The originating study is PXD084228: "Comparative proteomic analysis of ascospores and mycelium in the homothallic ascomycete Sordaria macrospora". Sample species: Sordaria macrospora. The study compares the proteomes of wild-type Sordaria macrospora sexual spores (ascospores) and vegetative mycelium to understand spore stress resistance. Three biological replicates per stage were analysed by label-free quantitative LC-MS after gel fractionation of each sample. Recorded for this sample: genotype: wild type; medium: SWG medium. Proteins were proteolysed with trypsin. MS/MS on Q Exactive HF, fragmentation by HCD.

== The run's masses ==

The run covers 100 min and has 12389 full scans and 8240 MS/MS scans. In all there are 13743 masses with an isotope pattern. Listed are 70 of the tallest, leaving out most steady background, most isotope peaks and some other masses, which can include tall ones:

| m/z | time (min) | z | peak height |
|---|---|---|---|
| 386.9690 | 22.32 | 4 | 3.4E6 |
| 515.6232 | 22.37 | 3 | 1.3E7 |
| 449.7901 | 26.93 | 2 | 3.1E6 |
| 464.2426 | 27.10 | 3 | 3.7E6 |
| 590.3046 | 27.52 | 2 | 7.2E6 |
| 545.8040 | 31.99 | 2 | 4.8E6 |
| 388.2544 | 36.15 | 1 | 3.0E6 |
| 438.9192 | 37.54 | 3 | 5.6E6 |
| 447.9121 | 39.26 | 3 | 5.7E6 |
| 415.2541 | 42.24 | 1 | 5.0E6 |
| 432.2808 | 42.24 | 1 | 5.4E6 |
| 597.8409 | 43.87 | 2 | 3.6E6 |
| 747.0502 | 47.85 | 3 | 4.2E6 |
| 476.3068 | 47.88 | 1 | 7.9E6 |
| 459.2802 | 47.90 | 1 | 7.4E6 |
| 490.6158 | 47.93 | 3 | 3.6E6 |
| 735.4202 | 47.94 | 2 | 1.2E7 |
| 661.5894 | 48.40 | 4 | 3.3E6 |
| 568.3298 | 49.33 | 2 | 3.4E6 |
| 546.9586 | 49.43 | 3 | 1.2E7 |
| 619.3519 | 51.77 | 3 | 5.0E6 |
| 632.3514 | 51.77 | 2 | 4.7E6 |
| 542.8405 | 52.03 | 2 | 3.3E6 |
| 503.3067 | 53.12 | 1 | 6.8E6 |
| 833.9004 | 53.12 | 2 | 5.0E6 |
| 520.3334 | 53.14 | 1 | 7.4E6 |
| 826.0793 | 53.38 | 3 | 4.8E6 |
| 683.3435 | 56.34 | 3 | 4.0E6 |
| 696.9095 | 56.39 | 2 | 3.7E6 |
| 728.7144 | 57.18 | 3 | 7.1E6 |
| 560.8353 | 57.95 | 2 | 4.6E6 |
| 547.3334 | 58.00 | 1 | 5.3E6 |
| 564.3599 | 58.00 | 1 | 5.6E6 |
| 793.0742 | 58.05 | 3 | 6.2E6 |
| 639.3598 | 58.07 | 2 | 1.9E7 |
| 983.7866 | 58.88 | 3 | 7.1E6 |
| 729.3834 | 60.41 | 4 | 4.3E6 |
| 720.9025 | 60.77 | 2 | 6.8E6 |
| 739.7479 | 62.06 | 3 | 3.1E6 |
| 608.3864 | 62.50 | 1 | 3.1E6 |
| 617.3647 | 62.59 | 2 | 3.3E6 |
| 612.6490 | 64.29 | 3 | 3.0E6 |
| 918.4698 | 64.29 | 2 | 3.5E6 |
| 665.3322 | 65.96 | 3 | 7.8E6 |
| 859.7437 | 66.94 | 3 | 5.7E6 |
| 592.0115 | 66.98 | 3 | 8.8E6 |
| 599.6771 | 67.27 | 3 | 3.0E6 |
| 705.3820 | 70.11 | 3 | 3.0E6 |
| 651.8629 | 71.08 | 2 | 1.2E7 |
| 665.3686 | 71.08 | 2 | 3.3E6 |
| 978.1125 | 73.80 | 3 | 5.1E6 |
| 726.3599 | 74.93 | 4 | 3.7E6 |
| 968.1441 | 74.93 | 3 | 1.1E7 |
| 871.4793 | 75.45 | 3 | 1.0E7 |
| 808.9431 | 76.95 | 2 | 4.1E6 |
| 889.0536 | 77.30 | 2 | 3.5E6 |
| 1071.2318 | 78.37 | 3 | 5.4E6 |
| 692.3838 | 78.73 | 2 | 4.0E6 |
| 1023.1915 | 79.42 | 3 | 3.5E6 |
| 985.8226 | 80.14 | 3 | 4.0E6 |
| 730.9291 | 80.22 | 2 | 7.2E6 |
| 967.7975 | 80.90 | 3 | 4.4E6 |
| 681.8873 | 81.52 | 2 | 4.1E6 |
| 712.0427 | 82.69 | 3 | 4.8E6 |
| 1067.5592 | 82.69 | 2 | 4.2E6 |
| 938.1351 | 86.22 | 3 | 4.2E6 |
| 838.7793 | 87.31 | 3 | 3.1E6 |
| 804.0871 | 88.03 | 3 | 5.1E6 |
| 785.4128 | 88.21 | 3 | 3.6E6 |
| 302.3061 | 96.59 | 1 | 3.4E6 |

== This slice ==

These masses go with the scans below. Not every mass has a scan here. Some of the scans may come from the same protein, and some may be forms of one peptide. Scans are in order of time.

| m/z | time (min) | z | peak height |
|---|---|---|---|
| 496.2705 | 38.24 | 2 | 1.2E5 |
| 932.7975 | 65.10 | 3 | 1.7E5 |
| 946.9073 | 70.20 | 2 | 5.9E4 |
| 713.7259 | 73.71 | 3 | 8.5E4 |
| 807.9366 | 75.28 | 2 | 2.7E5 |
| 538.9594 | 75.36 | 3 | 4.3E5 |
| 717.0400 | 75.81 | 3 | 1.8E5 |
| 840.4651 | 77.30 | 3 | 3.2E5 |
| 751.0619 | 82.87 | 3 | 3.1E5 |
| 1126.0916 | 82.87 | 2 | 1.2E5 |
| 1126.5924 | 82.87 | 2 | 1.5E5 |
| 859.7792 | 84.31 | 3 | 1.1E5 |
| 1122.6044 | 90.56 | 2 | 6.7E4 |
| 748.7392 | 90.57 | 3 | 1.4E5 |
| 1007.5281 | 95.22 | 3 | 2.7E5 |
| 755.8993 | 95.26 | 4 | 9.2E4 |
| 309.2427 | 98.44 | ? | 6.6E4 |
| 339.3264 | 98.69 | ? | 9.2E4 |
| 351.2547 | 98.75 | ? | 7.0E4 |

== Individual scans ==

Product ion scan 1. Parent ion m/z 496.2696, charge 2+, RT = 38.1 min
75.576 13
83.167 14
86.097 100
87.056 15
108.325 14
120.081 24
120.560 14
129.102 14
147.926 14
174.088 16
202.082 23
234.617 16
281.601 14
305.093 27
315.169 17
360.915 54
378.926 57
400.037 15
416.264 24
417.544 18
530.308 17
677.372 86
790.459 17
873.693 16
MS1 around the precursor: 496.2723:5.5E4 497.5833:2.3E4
Fragment matches: 416.264 = y4, 530.308 = y5 +N, 677.372 = y6 +F, 790.459 = y7 +L, 202.082 = b2 +NS, 315.169 = b3 +L, 87.056 = a1, 174.088 = a2, 86.097 = immonium L/I, 120.081 = immonium F
Best hit: NSLFNLAGR, probability 99%
Protein: Uncharacterized protein (SMACR_06851, A0A8S8ZPC3)

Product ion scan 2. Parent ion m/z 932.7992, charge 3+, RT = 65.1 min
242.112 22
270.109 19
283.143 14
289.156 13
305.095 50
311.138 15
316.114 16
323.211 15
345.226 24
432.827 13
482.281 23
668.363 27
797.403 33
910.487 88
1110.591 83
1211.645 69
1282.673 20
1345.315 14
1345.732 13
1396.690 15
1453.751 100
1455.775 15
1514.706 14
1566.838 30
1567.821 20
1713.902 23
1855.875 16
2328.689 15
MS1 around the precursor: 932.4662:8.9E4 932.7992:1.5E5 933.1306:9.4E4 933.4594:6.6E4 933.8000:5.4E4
Fragment matches: 345.226 = y3 +GIR, 482.281 = y4 +H, 668.363 = y5 +W, 797.403 = y6 +E, 910.487 = y7 +I, 1110.591 = y9 +TV, 1211.645 = y10 +T, 1282.673 = y11 +A, 1453.751 = y13 +GN, 1566.838 = y14 +I, 1713.902 = y15 +F, 242.112 = b3-H2O, 283.143 = YF-CO internal, 311.138 = YF internal, 316.114 = GEE internal
Best hit: ASTGEETGSVYFIGNATTVIEWHGIR at M+1, probability 90%
Protein: Metallo-beta-lactamase domain-containing protein (SMACR_08785, A0A8S8ZPD6)

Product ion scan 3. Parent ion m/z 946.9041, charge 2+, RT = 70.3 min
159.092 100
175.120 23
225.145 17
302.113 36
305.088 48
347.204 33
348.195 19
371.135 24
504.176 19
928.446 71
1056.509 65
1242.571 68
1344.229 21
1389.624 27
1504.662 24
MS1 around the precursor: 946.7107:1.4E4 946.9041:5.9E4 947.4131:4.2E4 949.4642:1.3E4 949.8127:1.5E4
Fragment matches: 175.120 = y1 +R, 347.204 = y3 +AT, 928.446 = y8, 1056.509 = y10 +GA, 1242.571 = y12 +GE, 1389.624 = y13 +F, 1504.662 = y14 +D, 504.176 = b4, 371.135 = b3-H2O, 302.113 = WD internal, 159.092 = immonium W
Best hit: DSWDFGEGAGFYVDATR, probability 90%
Protein: S-formylglutathione hydrolase (SMACR_02251, A0A8S8ZJR2)

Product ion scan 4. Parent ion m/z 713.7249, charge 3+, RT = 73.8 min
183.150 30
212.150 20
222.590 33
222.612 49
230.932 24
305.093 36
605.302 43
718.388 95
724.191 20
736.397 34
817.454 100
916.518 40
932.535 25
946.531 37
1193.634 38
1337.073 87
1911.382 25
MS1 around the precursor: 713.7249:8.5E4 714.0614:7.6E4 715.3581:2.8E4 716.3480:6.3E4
Fragment matches: 736.397 = y8, 946.531 = y10 +PL, 605.302 = b5, 718.388 = b6 +I, 817.454 = b7 +V, 916.518 = b8 +V, 1193.634 = b10 +YN
Best hit: RYGLDIVVYNPLAGGLFSGK, probability 90%
Protein: NADP-dependent oxidoreductase domain-containing protein (SMACR_09251, A0A8S8ZJJ8)

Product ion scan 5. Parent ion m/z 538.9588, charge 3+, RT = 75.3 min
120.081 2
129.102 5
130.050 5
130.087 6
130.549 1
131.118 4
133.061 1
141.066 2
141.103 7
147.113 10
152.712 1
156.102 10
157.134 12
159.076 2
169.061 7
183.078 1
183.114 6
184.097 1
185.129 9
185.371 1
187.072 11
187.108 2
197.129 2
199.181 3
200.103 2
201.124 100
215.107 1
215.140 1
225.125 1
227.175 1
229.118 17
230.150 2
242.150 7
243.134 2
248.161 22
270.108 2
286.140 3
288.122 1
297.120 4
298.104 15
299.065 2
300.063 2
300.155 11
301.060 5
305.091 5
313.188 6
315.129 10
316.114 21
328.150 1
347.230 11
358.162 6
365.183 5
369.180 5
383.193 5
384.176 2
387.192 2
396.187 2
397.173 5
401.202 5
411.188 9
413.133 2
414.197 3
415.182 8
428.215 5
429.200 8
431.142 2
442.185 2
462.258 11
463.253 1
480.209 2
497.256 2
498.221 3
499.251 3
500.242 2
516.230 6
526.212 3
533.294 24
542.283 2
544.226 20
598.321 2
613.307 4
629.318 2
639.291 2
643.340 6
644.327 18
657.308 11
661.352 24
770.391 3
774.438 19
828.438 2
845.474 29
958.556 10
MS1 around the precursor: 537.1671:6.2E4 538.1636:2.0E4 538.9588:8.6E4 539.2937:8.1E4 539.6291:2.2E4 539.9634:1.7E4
Fragment matches: 147.113 = y1 +K, 248.161 = y2 +T, 347.230 = y3 +V, 462.258 = y4 +D, 533.294 = y5 +A, 661.352 = y6 +Q, 774.438 = y7 +L, 845.474 = y8 +A, 958.556 = y9 +I, 229.118 = b2 +DI, 358.162 = b3 +E, 415.182 = b4 +G, 544.226 = b5 +E, 657.308 = b6 +I, 770.391 = b7 +I, 129.102 = y1-H2O, 130.087 = y1-NH3, 230.150 = y2-H2O, 643.340 = y6-H2O, 644.327 = y6-NH3, 397.173 = b4-H2O, 526.212 = b5-H2O, 201.124 = a2, 516.230 = a5, 629.318 = a6, 157.134 = IA-CO internal, 159.076 = EG-CO internal, 169.061 = EG-H2O internal, 185.129 = IA internal, 187.072 = EG internal, 199.181 = II-CO internal, 200.103 = QA internal, 215.140 = IE-CO internal, 225.125 = IE-H2O internal, 227.175 = II internal, 242.150 = LQ internal, 243.134 = IE internal, 286.140 = ADV internal, 298.104 = EGE-H2O internal, 300.155 = IEG internal, 313.188 = ALQ internal, 315.129 = QAD internal, 316.114 = EGE internal, 414.197 = QADV internal, 428.215 = LQAD internal, 429.200 = IEGE internal
Best hit: DIEGEIIALQADVTK, probability 99%
Protein: Uncharacterized protein (SMACR_06851, A0A8S8ZPC3)

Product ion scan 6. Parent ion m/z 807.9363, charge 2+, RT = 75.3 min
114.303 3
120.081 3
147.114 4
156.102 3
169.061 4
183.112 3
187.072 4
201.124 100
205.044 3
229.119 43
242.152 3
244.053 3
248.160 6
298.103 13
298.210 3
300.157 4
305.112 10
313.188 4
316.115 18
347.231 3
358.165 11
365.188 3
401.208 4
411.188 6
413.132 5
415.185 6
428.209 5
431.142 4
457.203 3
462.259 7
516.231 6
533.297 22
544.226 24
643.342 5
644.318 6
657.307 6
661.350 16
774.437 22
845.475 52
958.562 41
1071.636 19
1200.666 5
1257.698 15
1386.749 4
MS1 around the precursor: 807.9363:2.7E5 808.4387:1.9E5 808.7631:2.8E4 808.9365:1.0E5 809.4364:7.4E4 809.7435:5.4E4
The same neutral mass as scan 5, in a different charge state and at about the same time. Shared peaks include scan 5's y2, y3, y4, y5, y6, y7, y8 and y9.
Fragment matches: 147.114 = y1 +K, 248.160 = y2 +T, 347.231 = y3 +V, 462.259 = y4 +D, 533.297 = y5 +A, 661.350 = y6 +Q, 774.437 = y7 +L, 845.475 = y8 +A, 958.562 = y9 +I, 1071.636 = y10 +I, 1200.666 = y11 +E, 1257.698 = y12 +G, 1386.749 = y13 +E, 229.119 = b2 +DI, 358.165 = b3 +E, 415.185 = b4 +G, 544.226 = b5 +E, 657.307 = b6 +I, 643.342 = y6-H2O, 644.318 = y6-NH3, 201.124 = a2, 516.231 = a5, 169.061 = EG-H2O internal, 187.072 = EG internal, 242.152 = LQ internal, 298.103 = EGE-H2O internal, 300.157 = IEG internal, 313.188 = ALQ internal, 316.115 = EGE internal
Best hit: DIEGEIIALQADVTK, probability 99%
Protein: Uncharacterized protein (SMACR_06851, A0A8S8ZPC3)

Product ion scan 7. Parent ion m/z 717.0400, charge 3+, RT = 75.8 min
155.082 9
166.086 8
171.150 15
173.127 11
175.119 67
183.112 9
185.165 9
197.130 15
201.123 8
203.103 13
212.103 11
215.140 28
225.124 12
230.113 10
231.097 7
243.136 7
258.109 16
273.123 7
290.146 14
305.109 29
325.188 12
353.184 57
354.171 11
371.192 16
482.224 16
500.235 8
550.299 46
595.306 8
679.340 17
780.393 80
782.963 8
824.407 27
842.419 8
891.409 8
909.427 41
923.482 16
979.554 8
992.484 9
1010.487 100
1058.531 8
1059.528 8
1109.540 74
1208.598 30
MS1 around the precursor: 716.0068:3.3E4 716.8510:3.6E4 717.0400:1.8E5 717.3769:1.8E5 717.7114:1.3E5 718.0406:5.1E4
Fragment matches: 175.119 = y1 +R, 290.146 = y2 +D, 550.299 = y4 +FL, 679.340 = y5 +E, 780.393 = y6 +T, 909.427 = y7 +E, 1010.487 = y8 +T, 1109.540 = y9 +V, 1208.598 = y10 +V, 243.136 = b2 +EL, 371.192 = b3 +Q, 500.235 = b4 +E, 842.419 = b8, 273.123 = y2-NH3, 891.409 = y7-H2O, 992.484 = y8-H2O, 225.124 = b2-H2O, 353.184 = b3-H2O, 354.171 = b3-NH3, 482.224 = b4-H2O, 595.306 = b5-H2O, 824.407 = b8-H2O, 923.482 = b9-H2O, 215.140 = a2, 173.127 = TV-CO internal, 183.112 = TV-H2O internal, 201.123 = TV internal, 203.103 = TE-CO internal, 212.103 = GAT-H2O internal, 230.113 = GAT internal, 231.097 = TE internal, 258.109 = QE internal
Best hit: ELQELGATVVVTETEFLDR, probability 99%
Protein: enoyl-[acyl-carrier-protein] reductase (SMACR_01336, A0A8S8ZWC3)

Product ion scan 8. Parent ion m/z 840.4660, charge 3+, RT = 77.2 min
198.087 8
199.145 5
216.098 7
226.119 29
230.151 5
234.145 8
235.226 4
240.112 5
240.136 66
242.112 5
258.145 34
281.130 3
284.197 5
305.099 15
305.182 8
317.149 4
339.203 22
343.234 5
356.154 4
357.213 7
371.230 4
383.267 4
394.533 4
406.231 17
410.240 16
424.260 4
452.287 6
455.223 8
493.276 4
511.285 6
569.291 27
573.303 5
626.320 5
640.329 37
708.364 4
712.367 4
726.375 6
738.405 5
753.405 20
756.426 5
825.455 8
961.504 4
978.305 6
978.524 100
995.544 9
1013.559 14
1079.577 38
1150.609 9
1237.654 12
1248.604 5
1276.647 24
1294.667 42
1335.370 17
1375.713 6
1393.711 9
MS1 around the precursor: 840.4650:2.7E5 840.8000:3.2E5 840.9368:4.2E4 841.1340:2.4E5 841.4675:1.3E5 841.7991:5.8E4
Fragment matches: 234.145 = y2 +SK, 305.182 = y3 +A, 406.231 = y4 +T, 569.291 = y5 +Y, 640.329 = y6 +A, 753.405 = y7 +L, 978.524 = y9 +PQ, 1079.577 = y10 +T, 1150.609 = y11 +A, 1237.654 = y12 +S, 1294.667 = y13 +G, 1393.711 = y14 +V, 258.145 = b3 +GSI, 371.230 = b4 +I, 1013.559 = b11, 961.504 = y9-NH3, 1276.647 = y13-H2O, 1375.713 = y14-H2O, 240.136 = b3-H2O, 726.375 = b8-H2O, 825.455 = b9-H2O, 995.544 = b11-H2O, 230.151 = a3, 343.234 = a4, 198.087 = NT-H2O internal, 199.145 = VV internal, 216.098 = NT internal, 226.119 = PQ internal, 284.197 = VAL internal, 339.203 = PQL internal, 357.213 = ASVV internal, 383.267 = VVAL internal, 410.240 = PQLA internal, 573.303 = PQLAY internal
Best hit: GSIINTASVVALVGSATPQLAYTASK, probability 99%
Protein: Uncharacterized protein (SMACR_05988, A0A8S8ZXA1)

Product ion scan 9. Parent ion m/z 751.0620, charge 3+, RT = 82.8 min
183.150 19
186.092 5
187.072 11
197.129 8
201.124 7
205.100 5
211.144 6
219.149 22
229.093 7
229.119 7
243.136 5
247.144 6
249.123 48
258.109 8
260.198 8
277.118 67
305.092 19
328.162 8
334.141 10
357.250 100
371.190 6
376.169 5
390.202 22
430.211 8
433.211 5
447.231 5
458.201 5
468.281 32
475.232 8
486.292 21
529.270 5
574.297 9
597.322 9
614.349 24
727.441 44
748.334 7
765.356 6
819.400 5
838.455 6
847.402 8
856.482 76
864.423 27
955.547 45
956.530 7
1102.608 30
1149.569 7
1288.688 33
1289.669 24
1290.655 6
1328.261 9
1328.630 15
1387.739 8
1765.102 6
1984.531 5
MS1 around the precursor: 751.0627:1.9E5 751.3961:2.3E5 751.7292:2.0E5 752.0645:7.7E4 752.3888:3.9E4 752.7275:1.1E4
Fragment matches: 260.198 = y2 +LK, 357.250 = y3 +P, 486.292 = y4 +E, 614.349 = y5 +Q, 727.441 = y6 +L, 856.482 = y7 +E, 955.547 = y8 +V, 1102.608 = y9 +F, 1288.688 = y11 +GE, 1387.739 = y12 +V, 277.118 = b2 +FE, 390.202 = b3 +L, 765.356 = b7, 864.423 = b8 +V, 1149.569 = b11 +VGE, 468.281 = y4-H2O, 597.322 = y5-NH3, 838.455 = y7-H2O, 748.334 = b7-NH3, 847.402 = b8-NH3, 249.123 = a2, 183.150 = PL-CO internal, 187.072 = GE internal, 201.124 = VE-CO internal, 211.144 = PL internal, 219.149 = FV-CO internal, 229.093 = GGN internal, 229.119 = VE internal, 243.136 = EL internal, 247.144 = FV internal, 258.109 = QE internal, 328.162 = GGNV internal, 334.141 = GEF internal, 371.190 = ELQ internal, 433.211 = VGEF internal
Best hit: FELFGGNVVGEFVELQEPLK, probability 99%
Protein: Activator of Hsp90 ATPase AHSA1-like N-terminal domain-containing protein (SMACR_00671, A0A8S8ZWQ8)

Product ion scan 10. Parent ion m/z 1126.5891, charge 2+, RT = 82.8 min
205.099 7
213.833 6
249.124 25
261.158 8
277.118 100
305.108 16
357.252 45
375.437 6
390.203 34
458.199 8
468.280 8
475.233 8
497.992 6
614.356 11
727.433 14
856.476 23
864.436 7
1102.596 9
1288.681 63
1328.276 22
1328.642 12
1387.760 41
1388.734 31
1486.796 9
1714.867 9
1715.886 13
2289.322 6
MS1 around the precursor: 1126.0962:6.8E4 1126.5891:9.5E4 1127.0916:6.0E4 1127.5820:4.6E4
Fragment matches: 357.252 = y3 +PLK, 614.356 = y5 +QE, 727.433 = y6 +L, 856.476 = y7 +E, 1102.596 = y9 +FV, 1288.681 = y11 +GE, 1387.760 = y12 +V, 1486.796 = y13 +V, 277.118 = b2 +FE, 390.203 = b3 +L, 864.436 = b8, 468.280 = y4-H2O, 249.124 = a2, 205.099 = FG internal, 261.158 = LF internal
Best hit: FELFGGNVVGEFVELQEPLK at M+1, probability 85%; alternatively FELFGGN[Deamidated]VVGEFVELQEPLK, probability 15%
The 1 Da shift has two readings: isotope or deamidation.
Protein: Activator of Hsp90 ATPase AHSA1-like N-terminal domain-containing protein (SMACR_00671, A0A8S8ZWQ8)

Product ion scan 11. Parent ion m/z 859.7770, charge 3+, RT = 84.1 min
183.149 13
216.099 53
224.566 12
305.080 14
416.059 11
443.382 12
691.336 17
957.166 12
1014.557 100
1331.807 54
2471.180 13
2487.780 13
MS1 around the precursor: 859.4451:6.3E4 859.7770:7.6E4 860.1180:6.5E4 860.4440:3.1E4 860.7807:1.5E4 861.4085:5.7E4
Fragment matches: 691.336 = y6, 1014.557 = y9 +PLL, 216.099 = b2 +TN
Best hit: TNVASIYFM[Oxidation]TSAFLPLLQASTER at M+1, probability 60%
Protein: Uncharacterized protein (SMACR_06851, A0A8S8ZPC3), if the peptide is right

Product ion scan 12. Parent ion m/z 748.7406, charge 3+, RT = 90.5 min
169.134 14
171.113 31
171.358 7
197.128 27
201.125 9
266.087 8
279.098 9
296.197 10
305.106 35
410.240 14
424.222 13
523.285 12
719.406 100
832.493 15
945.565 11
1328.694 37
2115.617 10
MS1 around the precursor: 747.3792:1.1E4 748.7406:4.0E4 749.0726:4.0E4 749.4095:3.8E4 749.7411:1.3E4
Fragment matches: 424.222 = y3 +NYK, 523.285 = y4 +V, 719.406 = y6 +PV, 832.493 = y7 +L, 945.565 = y8 +L, 171.113 = b2 +AV, 169.134 = PV-CO internal, 197.128 = PV internal, 201.125 = SI internal, 279.098 = YD internal, 296.197 = PVV internal, 410.240 = PVVN internal
Best hit: AVYDLDFFQSILLPVVNYK, probability 90%
Protein: Metallo-beta-lactamase domain-containing protein (SMACR_08785, A0A8S8ZPD6)

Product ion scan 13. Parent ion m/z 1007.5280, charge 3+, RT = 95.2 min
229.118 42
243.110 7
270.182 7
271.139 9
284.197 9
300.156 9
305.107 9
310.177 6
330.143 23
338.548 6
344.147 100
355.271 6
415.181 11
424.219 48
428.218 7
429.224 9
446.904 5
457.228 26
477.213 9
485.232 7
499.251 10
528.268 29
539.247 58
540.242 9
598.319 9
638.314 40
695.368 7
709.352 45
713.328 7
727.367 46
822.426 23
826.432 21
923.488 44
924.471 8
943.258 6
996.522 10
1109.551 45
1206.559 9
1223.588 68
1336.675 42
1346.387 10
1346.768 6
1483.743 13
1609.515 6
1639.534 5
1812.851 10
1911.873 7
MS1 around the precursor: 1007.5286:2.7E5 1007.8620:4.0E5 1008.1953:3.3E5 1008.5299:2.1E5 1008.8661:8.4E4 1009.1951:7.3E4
Fragment matches: 310.177 = y2 +YK, 424.219 = y4 +GG, 539.247 = y5 +D, 638.314 = y6 +V, 709.352 = y7 +A, 822.426 = y8 +L, 923.488 = y9 +T, 1109.551 = y11 +GE, 1223.588 = y12 +N, 1336.675 = y13 +I, 1483.743 = y14 +F, 1812.851 = y17 +SNQ, 229.118 = b2 +DI, 344.147 = b3 +D, 457.228 = b4 +I, 528.268 = b5 +A, 727.367 = b7 +QA, 826.432 = b8 +V, 996.522 = b10 +LG, 1206.559 = y12-NH3, 243.110 = NQ internal, 270.182 = VLG internal, 271.139 = AQA internal, 284.197 = AVL internal, 300.156 = DIA internal, 330.143 = SNQ internal, 477.213 = SNQF internal
Best hit: DIDIAQAVLGLVSNQFINGETLAVDGGYK, probability 99%
Protein: Uncharacterized protein (SMACR_06851, A0A8S8ZPC3)

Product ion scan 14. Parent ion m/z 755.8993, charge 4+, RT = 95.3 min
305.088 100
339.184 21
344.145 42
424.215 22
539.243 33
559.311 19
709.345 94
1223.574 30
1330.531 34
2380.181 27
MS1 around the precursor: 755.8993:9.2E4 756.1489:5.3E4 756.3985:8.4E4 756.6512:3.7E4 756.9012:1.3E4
Same neutral mass as scan 13, in a different charge state and at about the same time. The peaks in common include scan 13's b3, y4, y5, y7 and y12.
Fragment matches: 424.215 = y4, 539.243 = y5 +D, 709.345 = y7 +AV, 1223.574 = y12, 344.145 = b3 +DID
Best hit: DIDIAQAVLGLVSNQFINGETLAVDGGYK, probability 60%
Protein: Uncharacterized protein (SMACR_06851, A0A8S8ZPC3), if the peptide is right

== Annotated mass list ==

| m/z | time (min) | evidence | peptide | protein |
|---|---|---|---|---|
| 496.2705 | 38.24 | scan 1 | NSLFNLAGR | Uncharacterized protein (A0A8S8ZPC3) |
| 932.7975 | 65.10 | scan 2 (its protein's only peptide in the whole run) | ASTGEETGSVYFIGNATTVIEWHGIR at M+1 | Metallo-beta-lactamase domain-containing protein (A0A8S8ZPD6) (rests on one peptide) |
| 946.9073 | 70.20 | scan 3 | DSWDFGEGAGFYVDATR | S-formylglutathione hydrolase (A0A8S8ZJR2) |
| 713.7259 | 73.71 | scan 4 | RYGLDIVVYNPLAGGLFSGK | NADP-dependent oxidoreductase domain-containing protein (A0A8S8ZJJ8) |
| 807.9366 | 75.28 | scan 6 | DIEGEIIALQADVTK | Uncharacterized protein (A0A8S8ZPC3) |
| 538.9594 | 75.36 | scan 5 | DIEGEIIALQADVTK | Uncharacterized protein (A0A8S8ZPC3) |
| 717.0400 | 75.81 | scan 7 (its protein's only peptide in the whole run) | ELQELGATVVVTETEFLDR | enoyl-[acyl-carrier-protein] reductase (A0A8S8ZWC3) (rests on one peptide) |
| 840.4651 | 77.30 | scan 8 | GSIINTASVVALVGSATPQLAYTASK | Uncharacterized protein (A0A8S8ZXA1) |
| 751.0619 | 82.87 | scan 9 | FELFGGNVVGEFVELQEPLK | Activator of Hsp90 ATPase AHSA1-like N-terminal domain-containing protein (A0A8S8ZWQ8) |
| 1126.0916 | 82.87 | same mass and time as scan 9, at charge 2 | FELFGGNVVGEFVELQEPLK | Activator of Hsp90 ATPase AHSA1-like N-terminal domain-containing protein (A0A8S8ZWQ8) |
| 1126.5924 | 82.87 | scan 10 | FELFGGNVVGEFVELQEPLK at M+1 | Activator of Hsp90 ATPase AHSA1-like N-terminal domain-containing protein (A0A8S8ZWQ8) |
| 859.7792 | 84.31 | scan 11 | TNVASIYFM[Oxidation]TSAFLPLLQASTER at M+1 (uncertain) | Uncharacterized protein (A0A8S8ZPC3), if the peptide is right |
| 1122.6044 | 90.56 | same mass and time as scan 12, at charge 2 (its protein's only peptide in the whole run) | AVYDLDFFQSILLPVVNYK | Metallo-beta-lactamase domain-containing protein (A0A8S8ZPD6) (rests on one peptide) |
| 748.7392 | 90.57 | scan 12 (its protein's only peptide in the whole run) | AVYDLDFFQSILLPVVNYK | Metallo-beta-lactamase domain-containing protein (A0A8S8ZPD6) (rests on one peptide) |
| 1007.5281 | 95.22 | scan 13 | DIDIAQAVLGLVSNQFINGETLAVDGGYK | Uncharacterized protein (A0A8S8ZPC3) |
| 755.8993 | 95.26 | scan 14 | DIDIAQAVLGLVSNQFINGETLAVDGGYK (uncertain) | Uncharacterized protein (A0A8S8ZPC3), if the peptide is right |
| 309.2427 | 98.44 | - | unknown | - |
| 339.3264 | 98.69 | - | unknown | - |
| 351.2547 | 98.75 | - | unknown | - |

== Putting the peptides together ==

- Scans 1, 5, 6 and 13: 3 peptides of Uncharacterized protein (SMACR_06851, A0A8S8ZPC3). These scans cover residues 81-89, 135-149 and 330-358 of its 363 residues. Scans 11 and 14 may belong here too.
- Scans 2 and 12: 2 peptides of Metallo-beta-lactamase domain-containing protein (SMACR_08785, A0A8S8ZPD6). These scans cover residues 56-81 and 165-183 of its 357 residues.